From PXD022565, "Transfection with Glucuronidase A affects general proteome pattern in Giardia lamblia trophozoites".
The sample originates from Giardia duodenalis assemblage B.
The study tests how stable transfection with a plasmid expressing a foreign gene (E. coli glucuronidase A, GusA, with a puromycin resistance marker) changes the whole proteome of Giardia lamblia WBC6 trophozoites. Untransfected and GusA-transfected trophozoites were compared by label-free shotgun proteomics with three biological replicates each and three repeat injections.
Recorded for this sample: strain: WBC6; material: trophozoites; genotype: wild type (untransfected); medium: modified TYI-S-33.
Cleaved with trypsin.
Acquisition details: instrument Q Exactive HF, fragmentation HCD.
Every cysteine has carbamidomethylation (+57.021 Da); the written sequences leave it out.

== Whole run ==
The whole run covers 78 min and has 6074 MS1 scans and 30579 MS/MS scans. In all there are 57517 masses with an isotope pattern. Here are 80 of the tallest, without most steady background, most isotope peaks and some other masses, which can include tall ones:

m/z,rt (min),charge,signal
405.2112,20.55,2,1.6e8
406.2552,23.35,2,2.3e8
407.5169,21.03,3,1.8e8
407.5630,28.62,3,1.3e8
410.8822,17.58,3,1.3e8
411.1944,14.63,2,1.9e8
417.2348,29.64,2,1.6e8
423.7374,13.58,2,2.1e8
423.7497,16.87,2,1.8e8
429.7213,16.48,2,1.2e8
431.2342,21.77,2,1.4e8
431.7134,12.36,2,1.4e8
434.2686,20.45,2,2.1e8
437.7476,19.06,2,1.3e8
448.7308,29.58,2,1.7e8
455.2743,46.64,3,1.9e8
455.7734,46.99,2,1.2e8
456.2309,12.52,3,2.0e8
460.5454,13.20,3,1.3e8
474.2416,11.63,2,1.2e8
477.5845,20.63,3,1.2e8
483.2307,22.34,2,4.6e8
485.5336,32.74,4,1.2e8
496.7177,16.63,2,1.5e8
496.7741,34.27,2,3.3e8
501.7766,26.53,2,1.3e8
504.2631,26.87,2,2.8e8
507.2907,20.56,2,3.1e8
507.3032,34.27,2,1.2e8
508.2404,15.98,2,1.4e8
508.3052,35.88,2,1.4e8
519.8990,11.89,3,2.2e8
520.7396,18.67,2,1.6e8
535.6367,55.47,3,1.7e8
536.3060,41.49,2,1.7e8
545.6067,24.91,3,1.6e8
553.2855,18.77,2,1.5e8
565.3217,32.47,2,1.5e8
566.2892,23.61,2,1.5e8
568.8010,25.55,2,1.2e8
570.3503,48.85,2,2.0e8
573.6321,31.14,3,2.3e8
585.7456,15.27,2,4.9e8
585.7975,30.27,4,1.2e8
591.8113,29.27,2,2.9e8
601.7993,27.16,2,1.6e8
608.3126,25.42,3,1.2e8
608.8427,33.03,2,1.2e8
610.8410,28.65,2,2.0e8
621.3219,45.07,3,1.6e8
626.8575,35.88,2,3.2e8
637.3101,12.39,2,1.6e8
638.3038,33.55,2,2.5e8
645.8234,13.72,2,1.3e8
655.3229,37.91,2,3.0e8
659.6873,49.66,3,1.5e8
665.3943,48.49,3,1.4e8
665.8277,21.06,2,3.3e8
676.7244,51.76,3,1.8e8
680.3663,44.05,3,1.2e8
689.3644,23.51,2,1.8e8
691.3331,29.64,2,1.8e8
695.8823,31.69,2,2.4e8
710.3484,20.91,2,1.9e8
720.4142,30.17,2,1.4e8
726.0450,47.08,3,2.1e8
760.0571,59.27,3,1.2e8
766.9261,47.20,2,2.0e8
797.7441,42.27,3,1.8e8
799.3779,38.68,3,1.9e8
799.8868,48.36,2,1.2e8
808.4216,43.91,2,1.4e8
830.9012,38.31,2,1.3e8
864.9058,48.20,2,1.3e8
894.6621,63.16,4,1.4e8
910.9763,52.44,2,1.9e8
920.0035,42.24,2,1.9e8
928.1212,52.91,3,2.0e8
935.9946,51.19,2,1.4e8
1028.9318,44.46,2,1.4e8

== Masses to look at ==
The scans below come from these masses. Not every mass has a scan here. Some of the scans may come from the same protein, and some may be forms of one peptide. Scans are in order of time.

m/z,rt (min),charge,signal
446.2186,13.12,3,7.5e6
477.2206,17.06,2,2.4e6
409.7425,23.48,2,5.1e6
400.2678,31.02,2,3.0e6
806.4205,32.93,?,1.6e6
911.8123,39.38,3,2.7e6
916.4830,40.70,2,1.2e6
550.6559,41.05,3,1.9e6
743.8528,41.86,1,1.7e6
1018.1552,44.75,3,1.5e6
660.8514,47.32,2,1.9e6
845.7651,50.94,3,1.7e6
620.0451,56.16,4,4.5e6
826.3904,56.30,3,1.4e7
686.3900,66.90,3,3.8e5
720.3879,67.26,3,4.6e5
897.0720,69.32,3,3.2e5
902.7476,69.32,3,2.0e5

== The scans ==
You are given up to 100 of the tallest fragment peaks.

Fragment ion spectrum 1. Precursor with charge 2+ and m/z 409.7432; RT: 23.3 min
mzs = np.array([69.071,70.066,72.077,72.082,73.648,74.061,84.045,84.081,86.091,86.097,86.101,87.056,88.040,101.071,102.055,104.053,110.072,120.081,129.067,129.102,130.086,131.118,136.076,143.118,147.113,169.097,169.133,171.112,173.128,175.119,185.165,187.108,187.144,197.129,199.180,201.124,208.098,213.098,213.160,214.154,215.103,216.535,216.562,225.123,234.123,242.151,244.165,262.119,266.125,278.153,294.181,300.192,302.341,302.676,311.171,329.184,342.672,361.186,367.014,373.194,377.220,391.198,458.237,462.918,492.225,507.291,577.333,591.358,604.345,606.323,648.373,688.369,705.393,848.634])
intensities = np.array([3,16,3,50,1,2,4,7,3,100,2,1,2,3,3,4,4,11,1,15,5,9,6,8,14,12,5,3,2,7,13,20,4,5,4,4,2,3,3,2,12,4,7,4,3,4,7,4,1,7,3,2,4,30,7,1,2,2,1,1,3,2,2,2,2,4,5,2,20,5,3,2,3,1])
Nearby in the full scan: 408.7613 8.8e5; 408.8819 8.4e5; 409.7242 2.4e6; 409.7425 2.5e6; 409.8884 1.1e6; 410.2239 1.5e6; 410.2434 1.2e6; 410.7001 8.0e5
Sequences that fit:
  LQSIVMK: confident, 99%
Peak labels: y1 at 147.113 | y2 at 278.153 | y3 at 377.220 | y5 at 577.333 | y6 at 705.393 | b2 at 242.151 | b3 at 329.184 | y1-H2O at 129.102 | y1-NH3 at 130.086 | y6-NH3 at 688.369 | b2-NH3 at 225.123 | b3-H2O at 311.171 | a2 at 214.154 | internal SI-CO at 173.128 | internal IV-CO at 185.165 | internal SI at 201.124 | internal IV at 213.160 | internal SIV at 300.192 | Imm-V at 72.082 | Imm-Q-NH3 at 84.045 | Imm-K-NH3 at 84.081 | Imm-L/I at 86.097 | Imm-Q at 101.071 | Imm-M at 104.053

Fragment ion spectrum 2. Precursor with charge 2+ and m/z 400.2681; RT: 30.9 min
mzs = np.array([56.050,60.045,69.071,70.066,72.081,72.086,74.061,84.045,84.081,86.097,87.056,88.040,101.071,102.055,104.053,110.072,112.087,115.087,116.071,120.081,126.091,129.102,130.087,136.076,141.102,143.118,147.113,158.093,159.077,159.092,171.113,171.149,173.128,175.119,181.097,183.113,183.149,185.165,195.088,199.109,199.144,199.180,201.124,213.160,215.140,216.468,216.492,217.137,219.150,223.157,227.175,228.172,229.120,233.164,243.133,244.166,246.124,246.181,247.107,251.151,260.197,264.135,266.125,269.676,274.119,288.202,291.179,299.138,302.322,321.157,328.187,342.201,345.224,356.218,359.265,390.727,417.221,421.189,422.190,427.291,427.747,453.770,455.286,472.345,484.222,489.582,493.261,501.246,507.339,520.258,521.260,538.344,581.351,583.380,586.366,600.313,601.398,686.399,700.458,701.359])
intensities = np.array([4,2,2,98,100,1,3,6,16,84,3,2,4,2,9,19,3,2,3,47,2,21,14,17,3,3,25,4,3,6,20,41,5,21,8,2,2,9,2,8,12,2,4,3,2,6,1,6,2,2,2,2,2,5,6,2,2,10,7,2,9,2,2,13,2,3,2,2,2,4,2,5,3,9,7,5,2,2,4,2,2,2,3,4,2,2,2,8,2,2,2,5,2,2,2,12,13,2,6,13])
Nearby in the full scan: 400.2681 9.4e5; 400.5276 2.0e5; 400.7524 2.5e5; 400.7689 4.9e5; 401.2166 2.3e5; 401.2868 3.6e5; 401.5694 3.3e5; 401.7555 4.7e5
Sequences that fit:
  VVELLVK: probable, 95%
Peak labels: y1 at 147.113 | y2 at 246.181 | y3 at 359.265 | y4 at 472.345 | y6 at 700.458 | b2 at 199.144 | b3 at 328.187 | y1-H2O at 129.102 | y1-NH3 at 130.087 | y2-H2O at 228.172 | y5-H2O at 583.380 | a2 at 171.149 | internal VEL at 342.201 | internal ELL at 356.218 | internal VELL at 455.286 | Imm-V at 72.081 | Imm-E-H2O at 84.045 | Imm-K-NH3 at 84.081 | Imm-L/I at 86.097 | Imm-E at 102.055

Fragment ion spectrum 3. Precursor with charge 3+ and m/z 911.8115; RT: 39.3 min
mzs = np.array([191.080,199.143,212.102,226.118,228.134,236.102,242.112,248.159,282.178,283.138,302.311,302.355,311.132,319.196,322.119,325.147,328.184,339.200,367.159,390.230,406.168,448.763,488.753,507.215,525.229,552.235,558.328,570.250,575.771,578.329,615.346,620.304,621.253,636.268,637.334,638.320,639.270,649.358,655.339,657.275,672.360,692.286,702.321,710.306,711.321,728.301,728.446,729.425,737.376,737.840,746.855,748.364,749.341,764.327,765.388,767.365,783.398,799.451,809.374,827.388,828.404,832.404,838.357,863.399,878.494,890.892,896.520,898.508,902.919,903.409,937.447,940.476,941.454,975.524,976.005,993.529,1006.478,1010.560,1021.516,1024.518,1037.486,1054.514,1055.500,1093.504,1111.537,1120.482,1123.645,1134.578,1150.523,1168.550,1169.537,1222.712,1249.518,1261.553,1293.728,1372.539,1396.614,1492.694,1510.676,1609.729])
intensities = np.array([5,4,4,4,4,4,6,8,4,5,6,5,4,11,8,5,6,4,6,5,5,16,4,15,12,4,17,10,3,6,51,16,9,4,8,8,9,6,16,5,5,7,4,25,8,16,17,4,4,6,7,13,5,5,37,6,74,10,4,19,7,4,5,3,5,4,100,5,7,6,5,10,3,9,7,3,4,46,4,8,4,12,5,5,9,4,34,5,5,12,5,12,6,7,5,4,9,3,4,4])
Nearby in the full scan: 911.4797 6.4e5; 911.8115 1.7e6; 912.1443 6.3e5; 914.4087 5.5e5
Sequences that fit:
  QPGTGTLQPGSSGPSSAVLNPALGPAAATK with an M+1 precursor: confident, 99%
Peak labels: y2 at 248.159 | y3 at 319.196 | y4 at 390.230 | y6 at 558.328 | y7 at 615.346 | y10 at 896.520 | y10(2+) at 448.763 | y11 at 1010.560 | y12 at 1123.645 | y13 at 1222.712 | y22(2+) at 975.524 | b2 at 226.118 | b3 at 283.138 | b7 at 655.339 | b8 at 783.398 | b12 at 1111.537 | b13 at 1168.550 | y11-NH3 at 993.529 | b4-NH3 at 367.159 | b6-NH3 at 525.229 | b7-H2O at 637.334 | b7-NH3 at 638.320 | b8-H2O at 765.388 | b17-H2O at 1492.694 | internal NP at 212.102 | internal LN at 228.134 | internal PGS at 242.112 | internal PAL at 282.178 | internal LQP at 339.200

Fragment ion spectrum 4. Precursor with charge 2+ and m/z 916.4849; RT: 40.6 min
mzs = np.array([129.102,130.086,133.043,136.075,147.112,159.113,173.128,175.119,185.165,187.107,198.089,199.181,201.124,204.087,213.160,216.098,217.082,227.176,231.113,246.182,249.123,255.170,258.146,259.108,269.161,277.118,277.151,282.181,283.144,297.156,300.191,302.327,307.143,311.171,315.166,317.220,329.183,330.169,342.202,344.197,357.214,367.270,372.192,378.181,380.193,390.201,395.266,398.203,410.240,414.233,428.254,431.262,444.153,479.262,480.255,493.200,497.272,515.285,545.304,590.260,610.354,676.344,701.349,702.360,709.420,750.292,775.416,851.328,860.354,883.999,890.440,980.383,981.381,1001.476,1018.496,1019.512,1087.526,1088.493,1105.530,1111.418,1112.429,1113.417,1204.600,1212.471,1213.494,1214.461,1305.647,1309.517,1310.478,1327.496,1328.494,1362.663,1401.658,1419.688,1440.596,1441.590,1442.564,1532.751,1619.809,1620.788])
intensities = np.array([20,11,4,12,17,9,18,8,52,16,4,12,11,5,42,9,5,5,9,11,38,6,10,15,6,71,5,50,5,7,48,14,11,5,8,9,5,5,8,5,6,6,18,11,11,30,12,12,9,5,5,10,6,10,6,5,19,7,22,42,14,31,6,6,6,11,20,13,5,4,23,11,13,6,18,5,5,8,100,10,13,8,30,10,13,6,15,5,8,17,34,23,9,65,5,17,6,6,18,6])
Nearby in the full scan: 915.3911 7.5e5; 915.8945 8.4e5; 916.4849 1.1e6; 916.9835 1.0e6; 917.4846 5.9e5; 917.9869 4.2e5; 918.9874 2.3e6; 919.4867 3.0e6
Sequences that fit:
  IVSLGGTVSQDVMNNAVK: confident, 99%
Peak labels: y1 at 147.112 | y2 at 246.182 | y3 at 317.220 | y4 at 431.262 | y5 at 545.304 | y6 at 676.344 | y7 at 775.416 | y8 at 890.440 | y9 at 1018.496 | y10 at 1105.530 | y11 at 1204.600 | y12 at 1305.647 | y13 at 1362.663 | y14 at 1419.688 | y16 at 1619.809 | b2 at 213.160 | b3 at 300.191 | y1-H2O at 129.102 | y1-NH3 at 130.086 | y4-NH3 at 414.233 | y9-NH3 at 1001.476 | y10-H2O at 1087.526 | y14-H2O(2+) at 701.349 | b3-H2O at 282.181 | b4-H2O at 395.266 | b7-H2O at 610.354 | b8-H2O at 709.420 | a2 at 185.165 | internal VS-CO at 159.113 | internal SL-CO at 173.128 | internal VS at 187.107 | internal SQ-H2O at 198.089 | internal SL at 201.124 | internal SQ at 216.098 | internal SLG at 258.146 | internal VSQ-H2O at 297.156 | internal VSQ at 315.166 | internal LGGT at 329.183 | internal VSLG at 357.214

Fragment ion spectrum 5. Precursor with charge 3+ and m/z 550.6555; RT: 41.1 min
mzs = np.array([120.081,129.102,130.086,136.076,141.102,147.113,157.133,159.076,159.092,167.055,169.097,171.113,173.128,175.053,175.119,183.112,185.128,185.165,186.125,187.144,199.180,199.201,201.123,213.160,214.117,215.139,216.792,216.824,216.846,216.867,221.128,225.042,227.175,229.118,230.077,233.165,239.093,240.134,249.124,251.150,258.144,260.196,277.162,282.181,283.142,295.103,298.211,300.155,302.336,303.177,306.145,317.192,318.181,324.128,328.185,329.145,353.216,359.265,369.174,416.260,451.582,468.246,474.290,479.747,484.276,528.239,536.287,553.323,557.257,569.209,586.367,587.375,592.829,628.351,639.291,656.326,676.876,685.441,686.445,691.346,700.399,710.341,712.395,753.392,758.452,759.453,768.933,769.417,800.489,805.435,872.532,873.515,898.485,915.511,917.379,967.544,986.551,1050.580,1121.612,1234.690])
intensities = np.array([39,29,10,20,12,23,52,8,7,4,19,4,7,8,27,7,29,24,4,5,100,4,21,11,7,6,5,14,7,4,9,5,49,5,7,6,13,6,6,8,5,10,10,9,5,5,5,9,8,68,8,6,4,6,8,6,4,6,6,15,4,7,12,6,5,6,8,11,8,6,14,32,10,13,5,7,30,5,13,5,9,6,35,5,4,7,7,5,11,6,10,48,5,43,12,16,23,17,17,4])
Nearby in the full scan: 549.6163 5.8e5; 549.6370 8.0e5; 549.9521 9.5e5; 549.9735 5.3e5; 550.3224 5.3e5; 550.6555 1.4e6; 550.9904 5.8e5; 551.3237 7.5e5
Sequences that fit:
  IIAPALIGMPVRDQR: confident, 99%
Peak labels: y1 at 175.119 | y2 at 303.177 | y8(2+) at 479.747 | y9(2+) at 536.287 | y10(2+) at 592.829 | y11(2+) at 628.351 | y12(2+) at 676.876 | y12(3+) at 451.582 | y13(2+) at 712.395 | y14(2+) at 768.933 | b2 at 227.175 | b3 at 298.211 | y5-H2O(2+) at 328.185 | y6-NH3 at 753.392 | a2 at 199.180 | internal APA at 240.134 | internal IAP at 282.181 | internal IAPA at 353.216

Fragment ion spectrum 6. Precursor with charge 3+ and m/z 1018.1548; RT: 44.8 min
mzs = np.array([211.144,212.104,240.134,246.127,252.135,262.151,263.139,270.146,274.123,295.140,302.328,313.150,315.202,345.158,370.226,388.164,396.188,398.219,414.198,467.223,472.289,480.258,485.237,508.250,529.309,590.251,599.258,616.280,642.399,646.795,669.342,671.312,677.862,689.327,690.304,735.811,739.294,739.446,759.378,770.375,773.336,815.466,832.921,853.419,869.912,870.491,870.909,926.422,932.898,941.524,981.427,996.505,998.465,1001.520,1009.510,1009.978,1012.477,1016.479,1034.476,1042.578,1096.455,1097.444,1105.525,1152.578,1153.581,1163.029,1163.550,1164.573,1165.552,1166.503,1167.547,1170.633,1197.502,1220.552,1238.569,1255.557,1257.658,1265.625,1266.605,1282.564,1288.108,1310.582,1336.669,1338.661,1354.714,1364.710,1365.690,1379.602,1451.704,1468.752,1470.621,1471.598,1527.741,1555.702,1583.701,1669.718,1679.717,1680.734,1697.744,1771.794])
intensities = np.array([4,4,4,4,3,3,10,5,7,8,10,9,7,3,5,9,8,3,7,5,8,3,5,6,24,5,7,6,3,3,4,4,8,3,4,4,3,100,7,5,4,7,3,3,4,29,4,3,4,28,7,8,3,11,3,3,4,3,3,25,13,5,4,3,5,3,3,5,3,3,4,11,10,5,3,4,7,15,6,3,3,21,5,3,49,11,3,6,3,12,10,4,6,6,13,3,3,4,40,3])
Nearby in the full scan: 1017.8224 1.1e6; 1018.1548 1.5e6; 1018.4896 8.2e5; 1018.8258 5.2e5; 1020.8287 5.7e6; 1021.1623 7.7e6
Sequences that fit:
  ASTSADRYEDTLCLNPSQTAMPIGPLSR with an M+1 precursor: confident, 99%
Peak labels: y2 at 262.151 | y4 at 472.289 | y5 at 529.309 | y6 at 642.399 | y7 at 739.446 | y7(2+) at 370.226 | y8 at 870.491 | y9 at 941.524 | y10 at 1042.578 | y11 at 1170.633 | y12 at 1257.658 | y13 at 1354.714 | y13(2+) at 677.862 | y14 at 1468.752 | b7 at 689.327 | b7(2+) at 345.158 | b9 at 981.427 | b10 at 1096.455 | b11 at 1197.502 | b11(2+) at 599.258 | b12 at 1310.582 | b13 at 1470.621 | b13(2+) at 735.811 | b14 at 1583.701 | b15 at 1697.744 | y13-NH3(2+) at 669.342 | b7-H2O at 671.312 | b11-H2O(2+) at 590.251 | b12-H2O(2+) at 646.795 | b15-H2O at 1679.717 | b15-NH3 at 1680.734 | b17-NH3(2+) at 932.898 | a14 at 1555.702 | internal PI at 211.144 | internal NP at 212.104 | internal LC-CO at 246.127 | internal LC at 274.123 | internal PSQ-H2O at 295.140 | internal PSQ at 313.150 | internal CLN at 388.164 | internal PSQT at 414.198 | internal PSQTA at 485.237 | internal PSQTAM at 616.280

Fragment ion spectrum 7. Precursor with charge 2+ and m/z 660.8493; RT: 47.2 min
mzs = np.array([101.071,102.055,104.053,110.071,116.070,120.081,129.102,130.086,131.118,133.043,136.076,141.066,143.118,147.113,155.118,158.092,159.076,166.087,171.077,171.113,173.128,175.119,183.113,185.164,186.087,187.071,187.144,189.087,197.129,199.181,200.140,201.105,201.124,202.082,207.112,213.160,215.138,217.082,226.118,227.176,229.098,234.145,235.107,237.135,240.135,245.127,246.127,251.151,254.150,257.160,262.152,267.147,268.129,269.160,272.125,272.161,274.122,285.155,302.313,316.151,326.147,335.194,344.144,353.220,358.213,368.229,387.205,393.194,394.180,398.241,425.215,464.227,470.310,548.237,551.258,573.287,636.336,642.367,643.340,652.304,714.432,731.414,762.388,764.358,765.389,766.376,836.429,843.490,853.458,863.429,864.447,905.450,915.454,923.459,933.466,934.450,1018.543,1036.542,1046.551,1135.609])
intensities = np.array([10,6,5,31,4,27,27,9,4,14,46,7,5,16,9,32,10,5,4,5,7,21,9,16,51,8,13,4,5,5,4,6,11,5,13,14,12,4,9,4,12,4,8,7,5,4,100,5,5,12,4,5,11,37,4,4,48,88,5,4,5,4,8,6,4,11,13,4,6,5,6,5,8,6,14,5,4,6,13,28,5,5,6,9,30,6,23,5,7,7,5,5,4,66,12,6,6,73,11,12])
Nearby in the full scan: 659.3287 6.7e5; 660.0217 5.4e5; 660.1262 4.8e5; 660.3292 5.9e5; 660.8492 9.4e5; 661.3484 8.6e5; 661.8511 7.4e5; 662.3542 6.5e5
Sequences that fit:
  NAVLSAITSAMSR: confident, 99%
Peak labels: y1 at 175.119 | y2 at 262.152 | y3 at 393.194 | y4 at 464.227 | y5 at 551.258 | y6 at 652.304 | y7 at 765.389 | y8 at 836.429 | y9 at 923.459 | y10 at 1036.542 | y11 at 1135.609 | b2 at 186.087 | b3 at 285.155 | b4 at 398.241 | y2-NH3 at 245.127 | y9-H2O at 905.450 | y10-H2O at 1018.543 | b3-H2O at 267.147 | b3-NH3 at 268.129 | a2 at 158.092 | a3 at 257.160 | internal LSA-H2O at 254.150 | internal LSA at 272.161 | Imm-M at 104.053
Likely also present: CLLSDYTVVHL, charge 2, m/z 660.34; its peaks: y2 at 269.160 | b2 at 274.122 | y3 at 368.229 | b3 at 387.205 | y8 at 933.466 | y9 at 1046.551

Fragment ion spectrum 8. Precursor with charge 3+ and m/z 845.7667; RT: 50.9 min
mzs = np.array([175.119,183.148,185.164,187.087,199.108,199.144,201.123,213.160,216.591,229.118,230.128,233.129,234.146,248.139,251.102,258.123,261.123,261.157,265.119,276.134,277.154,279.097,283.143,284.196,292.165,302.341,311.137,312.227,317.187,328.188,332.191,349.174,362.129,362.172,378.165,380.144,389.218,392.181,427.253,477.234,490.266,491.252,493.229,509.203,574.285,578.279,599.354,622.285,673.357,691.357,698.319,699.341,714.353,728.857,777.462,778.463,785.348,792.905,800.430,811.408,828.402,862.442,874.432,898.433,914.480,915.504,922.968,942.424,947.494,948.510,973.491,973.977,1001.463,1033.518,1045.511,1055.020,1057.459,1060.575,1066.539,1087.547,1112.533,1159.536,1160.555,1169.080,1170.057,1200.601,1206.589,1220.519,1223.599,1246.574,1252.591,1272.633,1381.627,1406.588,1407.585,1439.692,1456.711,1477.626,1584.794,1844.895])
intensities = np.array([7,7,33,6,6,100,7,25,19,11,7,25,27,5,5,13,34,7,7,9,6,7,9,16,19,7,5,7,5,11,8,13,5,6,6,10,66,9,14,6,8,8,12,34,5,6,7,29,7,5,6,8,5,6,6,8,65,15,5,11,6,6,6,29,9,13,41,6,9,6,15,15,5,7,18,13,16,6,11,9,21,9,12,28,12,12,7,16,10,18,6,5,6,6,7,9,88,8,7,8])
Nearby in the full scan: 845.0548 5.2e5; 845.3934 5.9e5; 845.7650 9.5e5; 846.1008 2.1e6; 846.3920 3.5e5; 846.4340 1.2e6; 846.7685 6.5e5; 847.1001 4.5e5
Sequences that fit:
  VVIDYTPYKPISNFIYLCDSK: confident, 99%
Peak labels: y2 at 234.146 | y3 at 349.174 | y4 at 509.203 | y5 at 622.285 | y6 at 785.348 | y7 at 898.433 | y8 at 1045.511 | y9 at 1159.536 | y10 at 1246.574 | y12 at 1456.711 | y12(2+) at 728.857 | y13 at 1584.794 | y13(2+) at 792.905 | y14(2+) at 874.432 | y15 at 1844.895 | y15(2+) at 922.968 | y16(2+) at 973.491 | y17(2+) at 1055.020 | y18(2+) at 1112.533 | y19(2+) at 1169.080 | b2 at 199.144 | b3 at 312.227 | b4 at 427.253 | b6 at 691.357 | y12-NH3 at 1439.692 | y19-NH3(2+) at 1160.555 | b6-H2O at 673.357 | b16-H2O(2+) at 948.510 | internal VI-CO at 185.164 | internal TP at 199.108 | internal IS at 201.123 | internal VI at 213.160 | internal ID at 229.118 | internal PY-CO at 233.129 | internal DY-CO at 251.102 | internal PY at 261.123 | internal FI at 261.157 | internal YT at 265.119 | internal IY at 277.154 | internal DY at 279.097 | internal YK at 292.165 | internal VID at 328.188 | internal YTP at 362.172 | internal DYT at 380.144 | internal PYK at 389.218 | internal IDY at 392.181 | internal TPYK at 490.266 | internal VIDY at 491.252 | internal IDYT at 493.229 | internal PYKPI at 599.354

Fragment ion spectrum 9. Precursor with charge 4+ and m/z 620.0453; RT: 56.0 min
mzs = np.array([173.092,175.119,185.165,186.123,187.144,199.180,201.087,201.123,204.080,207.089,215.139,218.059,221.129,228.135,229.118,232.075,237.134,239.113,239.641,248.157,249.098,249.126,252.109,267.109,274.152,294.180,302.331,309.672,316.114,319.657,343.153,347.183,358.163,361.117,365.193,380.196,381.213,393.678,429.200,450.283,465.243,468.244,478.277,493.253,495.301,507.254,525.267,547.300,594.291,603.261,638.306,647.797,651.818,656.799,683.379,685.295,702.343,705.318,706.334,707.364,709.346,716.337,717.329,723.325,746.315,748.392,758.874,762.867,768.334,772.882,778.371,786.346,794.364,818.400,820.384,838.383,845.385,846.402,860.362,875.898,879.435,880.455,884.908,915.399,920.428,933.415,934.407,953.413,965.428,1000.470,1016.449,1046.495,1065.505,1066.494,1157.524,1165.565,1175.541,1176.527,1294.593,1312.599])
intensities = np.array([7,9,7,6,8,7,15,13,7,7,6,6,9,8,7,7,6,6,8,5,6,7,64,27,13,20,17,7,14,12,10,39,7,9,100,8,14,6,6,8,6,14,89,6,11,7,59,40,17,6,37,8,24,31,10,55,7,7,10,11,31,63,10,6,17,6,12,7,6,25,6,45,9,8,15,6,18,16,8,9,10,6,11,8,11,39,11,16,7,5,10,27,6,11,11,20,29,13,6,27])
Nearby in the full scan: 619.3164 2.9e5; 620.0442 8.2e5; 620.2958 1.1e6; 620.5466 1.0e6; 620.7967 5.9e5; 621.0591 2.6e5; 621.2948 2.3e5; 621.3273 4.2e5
Sequences that fit:
  HNILCAEDLVHEIFTCGSSFK: confident, 99%
Peak labels: y2 at 294.180 | y3 at 381.213 | y4 at 468.244 | y5 at 525.267 | y6 at 685.295 | y6(2+) at 343.153 | y7 at 786.346 | y7(2+) at 393.678 | y8 at 933.415 | y9 at 1046.495 | y10 at 1175.541 | y11 at 1312.599 | y11(2+) at 656.799 | y12(2+) at 706.334 | y13(2+) at 762.867 | y14(2+) at 820.384 | y15(2+) at 884.908 | y16(2+) at 920.428 | b2 at 252.109 | b3 at 365.193 | b4 at 478.277 | b4(2+) at 239.641 | b5 at 638.306 | b5(2+) at 319.657 | b6 at 709.346 | b7 at 838.383 | b8 at 953.413 | b9 at 1066.494 | b10 at 1165.565 | b11(2+) at 651.818 | b12(2+) at 716.337 | b13(2+) at 772.882 | b14(2+) at 846.402 | y5-H2O at 507.254 | y7-H2O at 768.334 | y8-H2O at 915.399 | y10-H2O at 1157.524 | y11-H2O at 1294.593 | y11-H2O(2+) at 647.797 | y15-H2O(2+) at 875.898 | b3-H2O at 347.183 | a4 at 450.283 | internal AE-CO at 173.092 | internal AE at 201.087 | internal DL-CO at 201.123 | internal CA-CO at 204.080 | internal CG at 218.059 | internal NI at 228.135 | internal DL at 229.118 | internal CA at 232.075 | internal VH at 237.134 | internal HE-CO at 239.113 | internal HE-H2O at 249.098 | internal HE at 267.109 | internal AED at 316.114 | internal EDL at 358.163 | internal CAE at 361.117 | internal AEDL at 429.200 | internal DLVH at 465.243

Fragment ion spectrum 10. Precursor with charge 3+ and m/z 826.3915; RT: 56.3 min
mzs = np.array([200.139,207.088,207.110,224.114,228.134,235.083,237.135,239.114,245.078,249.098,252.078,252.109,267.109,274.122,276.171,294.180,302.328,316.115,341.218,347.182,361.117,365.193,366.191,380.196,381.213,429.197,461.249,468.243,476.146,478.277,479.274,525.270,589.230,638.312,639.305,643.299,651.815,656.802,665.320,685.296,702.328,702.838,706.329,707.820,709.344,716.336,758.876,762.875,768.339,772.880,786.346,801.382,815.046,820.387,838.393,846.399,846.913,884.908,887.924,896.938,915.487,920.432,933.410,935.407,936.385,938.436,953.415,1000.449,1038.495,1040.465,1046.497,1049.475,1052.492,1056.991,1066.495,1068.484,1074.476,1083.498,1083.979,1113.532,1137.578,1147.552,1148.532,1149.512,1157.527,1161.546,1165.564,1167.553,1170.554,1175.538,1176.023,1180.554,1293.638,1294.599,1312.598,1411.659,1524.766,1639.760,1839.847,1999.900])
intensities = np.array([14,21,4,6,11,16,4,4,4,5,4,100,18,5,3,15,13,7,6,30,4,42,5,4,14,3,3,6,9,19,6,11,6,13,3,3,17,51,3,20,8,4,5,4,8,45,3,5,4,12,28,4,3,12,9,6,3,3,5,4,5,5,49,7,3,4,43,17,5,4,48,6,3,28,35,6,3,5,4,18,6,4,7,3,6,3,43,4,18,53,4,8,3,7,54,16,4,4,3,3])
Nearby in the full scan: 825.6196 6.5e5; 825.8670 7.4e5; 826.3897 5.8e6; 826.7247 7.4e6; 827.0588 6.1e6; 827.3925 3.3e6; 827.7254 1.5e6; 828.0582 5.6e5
Same neutral mass as scan 9, at another charge and at about the same time. The peaks in common include scan 9's y10, y11, y11(2+), y12(2+), y13(2+), y14(2+), y15(2+) and y16(2+).
Sequences that fit:
  HNILCAEDLVHEIFTCGSSFK: confident, 99%
Peak labels: y2 at 294.180 | y3 at 381.213 | y4 at 468.243 | y5 at 525.270 | y6 at 685.296 | y7 at 786.346 | y8 at 933.410 | y9 at 1046.497 | y10 at 1175.538 | y11 at 1312.598 | y11(2+) at 656.802 | y12 at 1411.659 | y12(2+) at 706.329 | y13 at 1524.766 | y13(2+) at 762.875 | y14 at 1639.760 | y14(2+) at 820.387 | y15(2+) at 884.908 | y16 at 1839.847 | y16(2+) at 920.432 | y17 at 1999.900 | y17(2+) at 1000.449 | y18(2+) at 1056.991 | y19(2+) at 1113.532 | y20(2+) at 1170.554 | b2 at 252.109 | b3 at 365.193 | b4 at 478.277 | b5 at 638.312 | b6 at 709.344 | b7 at 838.393 | b8 at 953.415 | b9 at 1066.495 | b10 at 1165.564 | b11(2+) at 651.815 | b12(2+) at 716.336 | b13(2+) at 772.880 | b15(2+) at 896.938 | y2-H2O at 276.171 | y7-H2O at 768.339 | y10-H2O at 1157.527 | y11-H2O at 1294.599 | y20-H2O(2+) at 1161.546 | b2-NH3 at 235.083 | b3-H2O at 347.182 | b4-NH3 at 461.249 | b8-H2O at 935.407 | b8-NH3 at 936.385 | b9-NH3 at 1049.475 | b10-H2O at 1147.552 | b10-NH3 at 1148.532 | b11-NH3(2+) at 643.299 | b12-NH3(2+) at 707.820 | b15-H2O(2+) at 887.924 | b18-NH3(2+) at 1040.465 | b19-H2O(2+) at 1083.498 | b19-NH3(2+) at 1083.979 | a2 at 224.114 | a10 at 1137.578 | internal NI-CO at 200.139 | internal NI at 228.134 | internal VH at 237.135 | internal HE-CO at 239.114 | internal ED at 245.078 | internal HE-H2O at 249.098 | internal HE at 267.109 | internal LC at 274.122 | internal AED at 316.115 | internal NIL at 341.218 | internal CAE at 361.117 | internal AEDL at 429.197 | internal CAED at 476.146

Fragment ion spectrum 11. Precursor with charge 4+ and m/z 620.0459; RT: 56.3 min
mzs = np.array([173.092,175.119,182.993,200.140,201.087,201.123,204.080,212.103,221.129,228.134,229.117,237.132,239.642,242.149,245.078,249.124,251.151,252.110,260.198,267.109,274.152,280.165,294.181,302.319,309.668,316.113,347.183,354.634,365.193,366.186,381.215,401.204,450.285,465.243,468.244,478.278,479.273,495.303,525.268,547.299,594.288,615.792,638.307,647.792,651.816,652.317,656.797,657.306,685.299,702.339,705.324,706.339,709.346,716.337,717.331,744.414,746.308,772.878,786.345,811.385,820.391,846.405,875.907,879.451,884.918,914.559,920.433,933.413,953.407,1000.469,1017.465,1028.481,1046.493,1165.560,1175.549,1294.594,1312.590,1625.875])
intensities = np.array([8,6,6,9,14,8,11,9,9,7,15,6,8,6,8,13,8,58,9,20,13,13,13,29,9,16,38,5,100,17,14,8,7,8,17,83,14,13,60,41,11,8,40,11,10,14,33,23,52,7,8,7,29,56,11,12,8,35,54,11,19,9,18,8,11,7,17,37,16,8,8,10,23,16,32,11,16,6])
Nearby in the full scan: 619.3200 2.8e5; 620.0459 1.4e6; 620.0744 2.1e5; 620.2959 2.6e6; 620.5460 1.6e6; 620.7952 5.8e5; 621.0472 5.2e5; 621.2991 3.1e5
The same neutral mass as scan 10, in a different charge state and at about the same time. The peaks in common include that scan's y9, y10, y11, y11(2+), y12(2+), y14(2+), y15(2+) and y16(2+).
Sequences that fit:
  HNILCAEDLVHEIFTCGSSFK: confident, 99%
Peak labels: y2 at 294.181 | y3 at 381.215 | y4 at 468.244 | y5 at 525.268 | y6 at 685.299 | y7 at 786.345 | y8 at 933.413 | y9 at 1046.493 | y10 at 1175.549 | y11 at 1312.590 | y11(2+) at 656.797 | y12(2+) at 706.339 | y14(2+) at 820.391 | y15(2+) at 884.918 | y16(2+) at 920.433 | b2 at 252.110 | b3 at 365.193 | b4 at 478.278 | b4(2+) at 239.642 | b5 at 638.307 | b6 at 709.346 | b8 at 953.407 | b10 at 1165.560 | b11(2+) at 651.816 | b12(2+) at 716.337 | b13(2+) at 772.878 | b14(2+) at 846.405 | y9-H2O at 1028.481 | y11-H2O at 1294.594 | y11-H2O(2+) at 647.792 | y14-H2O(2+) at 811.385 | y15-H2O(2+) at 875.907 | b3-H2O at 347.183 | a4 at 450.285 | prec-NH3(4+) at 615.792 | internal AE-CO at 173.092 | internal NI-CO at 200.140 | internal AE at 201.087 | internal DL-CO at 201.123 | internal FT-CO at 221.129 | internal NI at 228.134 | internal DL at 229.117 | internal VH at 237.132 | internal ED at 245.078 | internal FT at 249.124 | internal HE at 267.109 | internal AED at 316.113 | internal DLVH at 465.243 | b11(2+) iso1 at 652.317

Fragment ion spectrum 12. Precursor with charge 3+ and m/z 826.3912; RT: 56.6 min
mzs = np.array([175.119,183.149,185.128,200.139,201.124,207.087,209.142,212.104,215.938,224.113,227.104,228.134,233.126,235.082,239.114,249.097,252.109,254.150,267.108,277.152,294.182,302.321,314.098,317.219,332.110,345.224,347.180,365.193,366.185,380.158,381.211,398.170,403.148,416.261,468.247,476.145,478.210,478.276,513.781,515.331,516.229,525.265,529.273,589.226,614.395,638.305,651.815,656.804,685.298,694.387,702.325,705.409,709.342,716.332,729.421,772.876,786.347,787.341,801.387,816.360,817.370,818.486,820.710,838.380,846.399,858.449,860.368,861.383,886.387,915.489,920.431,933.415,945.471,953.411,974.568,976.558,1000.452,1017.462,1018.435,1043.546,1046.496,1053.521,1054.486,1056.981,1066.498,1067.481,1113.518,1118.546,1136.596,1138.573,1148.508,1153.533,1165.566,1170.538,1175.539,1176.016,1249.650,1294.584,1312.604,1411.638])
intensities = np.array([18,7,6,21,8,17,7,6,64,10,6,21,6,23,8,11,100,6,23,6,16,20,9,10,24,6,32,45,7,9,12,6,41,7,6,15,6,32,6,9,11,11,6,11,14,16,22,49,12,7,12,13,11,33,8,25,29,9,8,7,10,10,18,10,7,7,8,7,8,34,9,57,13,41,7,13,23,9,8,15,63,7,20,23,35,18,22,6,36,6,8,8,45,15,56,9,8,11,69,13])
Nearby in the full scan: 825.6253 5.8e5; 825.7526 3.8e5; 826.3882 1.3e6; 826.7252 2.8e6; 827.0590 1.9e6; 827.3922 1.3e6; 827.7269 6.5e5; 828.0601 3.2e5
Same neutral mass as scan 9, at another charge. Recurring here: scan 9's y6, y7, y8, y9, y10, y11, y11(2+) and y16(2+).
Sequences that fit:
  HNILCAEDLVHEIFTCGSSFK: confident, 99%
Peak labels: y2 at 294.182 | y3 at 381.211 | y4 at 468.247 | y5 at 525.265 | y6 at 685.298 | y7 at 786.347 | y8 at 933.415 | y9 at 1046.496 | y10 at 1175.539 | y11 at 1312.604 | y11(2+) at 656.804 | y16(2+) at 920.431 | y17(2+) at 1000.452 | y18(2+) at 1056.981 | y19(2+) at 1113.518 | y20(2+) at 1170.538 | b2 at 252.109 | b3 at 365.193 | b4 at 478.276 | b5 at 638.305 | b6 at 709.342 | b7 at 838.380 | b8 at 953.411 | b9 at 1066.498 | b10 at 1165.566 | b11(2+) at 651.815 | b12(2+) at 716.332 | b13(2+) at 772.876 | b14(2+) at 846.399 | y2-NH3 at 277.152 | y11-H2O at 1294.584 | b2-NH3 at 235.082 | b3-H2O at 347.180 | a2 at 224.113 | prec-NH3(3+) at 820.710 | internal NI-CO at 200.139 | internal NI at 228.134 | internal HE-CO at 239.114 | internal HE-H2O at 249.097 | internal HE at 267.108 | internal CAED at 476.145

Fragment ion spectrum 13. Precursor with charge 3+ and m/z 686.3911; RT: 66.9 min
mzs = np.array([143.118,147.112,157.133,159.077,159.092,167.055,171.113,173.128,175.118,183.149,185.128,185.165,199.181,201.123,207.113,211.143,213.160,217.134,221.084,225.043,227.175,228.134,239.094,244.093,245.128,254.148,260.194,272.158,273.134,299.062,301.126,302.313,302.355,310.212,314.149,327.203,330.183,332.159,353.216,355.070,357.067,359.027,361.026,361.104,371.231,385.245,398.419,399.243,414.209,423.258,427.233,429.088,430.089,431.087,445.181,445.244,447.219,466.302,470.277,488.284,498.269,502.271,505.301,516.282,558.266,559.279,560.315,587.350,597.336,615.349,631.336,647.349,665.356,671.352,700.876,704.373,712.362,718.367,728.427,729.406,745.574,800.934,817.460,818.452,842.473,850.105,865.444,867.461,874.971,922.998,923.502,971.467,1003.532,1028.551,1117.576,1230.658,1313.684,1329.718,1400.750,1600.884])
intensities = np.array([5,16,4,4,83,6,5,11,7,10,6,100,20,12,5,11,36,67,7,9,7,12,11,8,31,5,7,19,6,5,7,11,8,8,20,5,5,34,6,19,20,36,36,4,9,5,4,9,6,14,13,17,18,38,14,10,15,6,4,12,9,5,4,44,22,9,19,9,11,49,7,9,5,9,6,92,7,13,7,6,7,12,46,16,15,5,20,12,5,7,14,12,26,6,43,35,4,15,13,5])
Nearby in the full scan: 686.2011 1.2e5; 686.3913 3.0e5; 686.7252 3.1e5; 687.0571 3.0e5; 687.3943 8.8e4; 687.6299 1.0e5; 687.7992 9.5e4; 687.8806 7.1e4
Sequences that fit:
  LVPFSLAVINWLGSHYIK: confident, 99%
Peak labels: y1 at 147.112 | y2 at 260.194 | y3 at 423.258 | y4 at 560.315 | y5 at 647.349 | y6 at 704.373 | y7 at 817.460 | y8 at 1003.532 | y8(2+) at 502.271 | y9 at 1117.576 | y10 at 1230.658 | y11 at 1329.718 | y12 at 1400.750 | y12(2+) at 700.876 | y14 at 1600.884 | y14(2+) at 800.934 | y16(2+) at 922.998 | b2 at 213.160 | b3 at 310.212 | b7 at 728.427 | a2 at 185.165 | internal SLA-H2O at 254.148 | internal SLA at 272.158 | internal PFS-H2O at 314.149 | internal VIN at 327.203 | internal PFS at 332.159 | internal INW at 414.209 | internal GSHY at 445.181 | internal PFSL at 445.244 | internal PFSLA at 516.282 | internal PFSLAV at 615.349 | Imm-W at 159.092 | y16(2+) iso1 at 923.502
Likely also present: LIPIVNSLQDVFSAIGQDK, charge 3, m/z 686.38; its peaks: b2 at 227.175 | y4 at 447.219 | y6 at 631.336 | y7 at 718.367 | y8 at 865.444

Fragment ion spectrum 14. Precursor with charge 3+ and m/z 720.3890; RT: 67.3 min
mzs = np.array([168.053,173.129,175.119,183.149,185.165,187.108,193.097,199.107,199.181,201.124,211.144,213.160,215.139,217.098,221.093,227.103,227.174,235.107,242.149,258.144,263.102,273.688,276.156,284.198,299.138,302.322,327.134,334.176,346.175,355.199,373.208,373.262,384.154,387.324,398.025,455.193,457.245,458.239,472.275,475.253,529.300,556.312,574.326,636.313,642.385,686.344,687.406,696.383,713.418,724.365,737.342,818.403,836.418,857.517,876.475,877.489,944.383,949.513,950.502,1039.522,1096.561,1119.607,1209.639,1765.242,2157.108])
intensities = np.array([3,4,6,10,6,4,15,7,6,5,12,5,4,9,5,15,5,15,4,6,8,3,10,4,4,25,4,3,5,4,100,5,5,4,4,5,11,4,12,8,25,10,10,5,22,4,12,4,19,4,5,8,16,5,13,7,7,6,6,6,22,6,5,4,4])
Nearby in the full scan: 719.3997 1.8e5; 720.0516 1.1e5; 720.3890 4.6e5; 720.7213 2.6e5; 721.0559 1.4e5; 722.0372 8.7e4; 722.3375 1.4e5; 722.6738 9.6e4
Sequences that fit:
  FDPLYTVLIGYYALGVPEK with an M+1 precursor: confident, 99%
Peak labels: y2 at 276.156 | y3 at 373.208 | y3(2+) at 187.108 | y4 at 472.275 | y5 at 529.300 | y6 at 642.385 | y7 at 713.418 | y8 at 876.475 | y10 at 1096.561 | y11 at 1209.639 | b2 at 263.102 | b5 at 636.313 | b6 at 737.342 | b7 at 836.418 | b8 at 949.513 | b10 at 1119.607 | y2-H2O at 258.144 | y3-H2O at 355.199 | y7-NH3 at 696.383 | b7-H2O at 818.403 | a2 at 235.107 | internal TV-CO at 173.129 | internal PL-CO at 183.149 | internal VL-CO at 185.165 | internal GY-CO at 193.097 | internal PE-CO at 199.107 | internal LI-CO at 199.181 | internal TV at 201.124 | internal PL at 211.144 | internal VL at 213.160 | internal GY at 221.093 | internal PE at 227.103 | internal LI at 227.174 | internal ALG at 242.149 | internal LIG at 284.198 | internal YY-CO at 299.138 | internal YY at 327.134 | internal IGY at 334.176 | internal GYY at 384.154 | internal GYYA at 455.193 | internal PLYT at 475.253 | internal PLYTV at 574.326 | internal PLYTVL at 687.406

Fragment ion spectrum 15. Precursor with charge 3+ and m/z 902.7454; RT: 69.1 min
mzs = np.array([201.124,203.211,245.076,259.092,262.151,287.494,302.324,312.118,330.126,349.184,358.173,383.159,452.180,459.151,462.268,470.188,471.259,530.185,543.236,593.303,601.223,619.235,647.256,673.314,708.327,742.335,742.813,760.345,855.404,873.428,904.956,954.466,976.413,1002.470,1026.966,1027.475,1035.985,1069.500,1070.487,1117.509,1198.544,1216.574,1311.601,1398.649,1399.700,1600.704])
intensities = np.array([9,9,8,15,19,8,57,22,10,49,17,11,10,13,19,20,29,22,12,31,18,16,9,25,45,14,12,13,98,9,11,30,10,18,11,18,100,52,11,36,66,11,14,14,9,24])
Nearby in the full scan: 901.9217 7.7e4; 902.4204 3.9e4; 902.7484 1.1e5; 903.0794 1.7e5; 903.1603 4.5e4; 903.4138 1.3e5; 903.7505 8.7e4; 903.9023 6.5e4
Sequences that fit:
  EEAASM[+15.9949]PPYISDSIEDVFDMLSSR with an M+1 precursor: probable, 90%
Peak labels: y2 at 262.151 | y3 at 349.184 | y4 at 462.268 | y5 at 593.303 | y6 at 708.327 | y7 at 855.404 | y8 at 954.466 | y9 at 1069.500 | y10 at 1198.544 | y11 at 1311.601 | y12 at 1398.649 | y14 at 1600.704 | y18(2+) at 1035.985 | b2 at 259.092 | b3 at 330.126 | y18-H2O(2+) at 1026.966 | y18-NH3(2+) at 1027.475 | b3-H2O at 312.118 | b4-H2O at 383.159 | b5-H2O at 470.188 | internal IS at 201.124 | internal ED at 245.076 | internal PPY at 358.173 | internal PPYI at 471.259 | internal PPYISD at 673.314

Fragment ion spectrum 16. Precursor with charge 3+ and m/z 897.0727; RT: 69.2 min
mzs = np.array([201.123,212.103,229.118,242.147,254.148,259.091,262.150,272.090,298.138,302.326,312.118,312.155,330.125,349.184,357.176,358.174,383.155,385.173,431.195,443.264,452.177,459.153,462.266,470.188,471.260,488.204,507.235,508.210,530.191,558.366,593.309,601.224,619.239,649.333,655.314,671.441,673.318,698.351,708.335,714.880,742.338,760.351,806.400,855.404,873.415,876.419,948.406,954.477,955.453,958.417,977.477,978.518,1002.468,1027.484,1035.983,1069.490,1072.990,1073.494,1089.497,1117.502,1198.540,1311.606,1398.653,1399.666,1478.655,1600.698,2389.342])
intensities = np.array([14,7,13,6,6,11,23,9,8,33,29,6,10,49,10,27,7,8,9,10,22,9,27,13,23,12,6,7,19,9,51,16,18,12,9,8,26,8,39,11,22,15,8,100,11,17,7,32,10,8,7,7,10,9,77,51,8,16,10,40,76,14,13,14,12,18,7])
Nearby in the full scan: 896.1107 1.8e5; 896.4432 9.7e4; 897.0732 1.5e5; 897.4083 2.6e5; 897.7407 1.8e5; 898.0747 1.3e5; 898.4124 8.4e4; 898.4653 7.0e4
Sequences that fit:
  EEAASMPPYISDSIEDVFDMLSSR: confident, 99%
Peak labels: y2 at 262.150 | y3 at 349.184 | y4 at 462.266 | y5 at 593.309 | y6 at 708.335 | y7 at 855.404 | y8 at 954.477 | y9 at 1069.490 | y10 at 1198.540 | y11 at 1311.606 | y12 at 1398.653 | y14 at 1600.698 | y18(2+) at 1035.983 | b2 at 259.091 | b3 at 330.125 | b5 at 488.204 | b6 at 619.239 | b10 at 1089.497 | y18-NH3(2+) at 1027.484 | b3-H2O at 312.118 | b4-H2O at 383.155 | b5-H2O at 470.188 | b6-H2O at 601.224 | internal IS at 201.123 | internal PPY at 358.174 | internal PPYI at 471.260 | internal PPYISD at 673.318 | y12 iso1 at 1399.666

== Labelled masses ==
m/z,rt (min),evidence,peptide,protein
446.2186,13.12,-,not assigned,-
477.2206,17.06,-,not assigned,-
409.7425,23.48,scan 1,LQSIVMK,Peptide chain release factor/ eRF1 domain (A0A132NVG5)
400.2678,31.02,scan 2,VVELLVK,-
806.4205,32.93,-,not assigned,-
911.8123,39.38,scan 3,QPGTGTLQPGSSGPSSAVLNPALGPAAATK with an M+1 precursor,-
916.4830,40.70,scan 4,IVSLGGTVSQDVMNNAVK,-
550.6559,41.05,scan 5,IIAPALIGMPVRDQR,-
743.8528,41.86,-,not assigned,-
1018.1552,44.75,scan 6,ASTSADRYEDTLCLNPSQTAMPIGPLSR with an M+1 precursor,-
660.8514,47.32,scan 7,NAVLSAITSAMSR,Peptide chain release factor/ eRF1 domain (A0A132NVG5)
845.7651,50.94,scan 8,VVIDYTPYKPISNFIYLCDSK,Peptide chain release factor/ eRF1 domain (A0A132NVG5)
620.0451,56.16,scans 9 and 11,HNILCAEDLVHEIFTCGSSFK,-
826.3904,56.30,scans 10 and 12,HNILCAEDLVHEIFTCGSSFK,-
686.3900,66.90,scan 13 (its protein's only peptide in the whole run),LVPFSLAVINWLGSHYIK,Intraflagellar transport particle protein IFT88/ TPR repeat family (A0A132NYW6) (rests on one peptide)
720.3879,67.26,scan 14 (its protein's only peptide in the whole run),FDPLYTVLIGYYALGVPEK with an M+1 precursor,Intraflagellar transport particle protein IFT88/ TPR repeat family (A0A132NYW6) (rests on one peptide)
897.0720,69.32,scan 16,EEAASMPPYISDSIEDVFDMLSSR,-
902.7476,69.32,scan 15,EEAASM[+15.9949]PPYISDSIEDVFDMLSSR with an M+1 precursor,-

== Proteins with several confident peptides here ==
- Scans 1, 7 and 8: 3 peptides of Peptide chain release factor/ eRF1 domain (QR46_2316, A0A132NVG5). These scans cover residues 75-87, 115-135 and 256-262 of its 457 residues.
- Scans 13 and 14: 2 peptides of Intraflagellar transport particle protein IFT88/ TPR repeat family (QR46_0707, A0A132NYW6). These scans cover residues 256-274 and 669-686 of its 837 residues.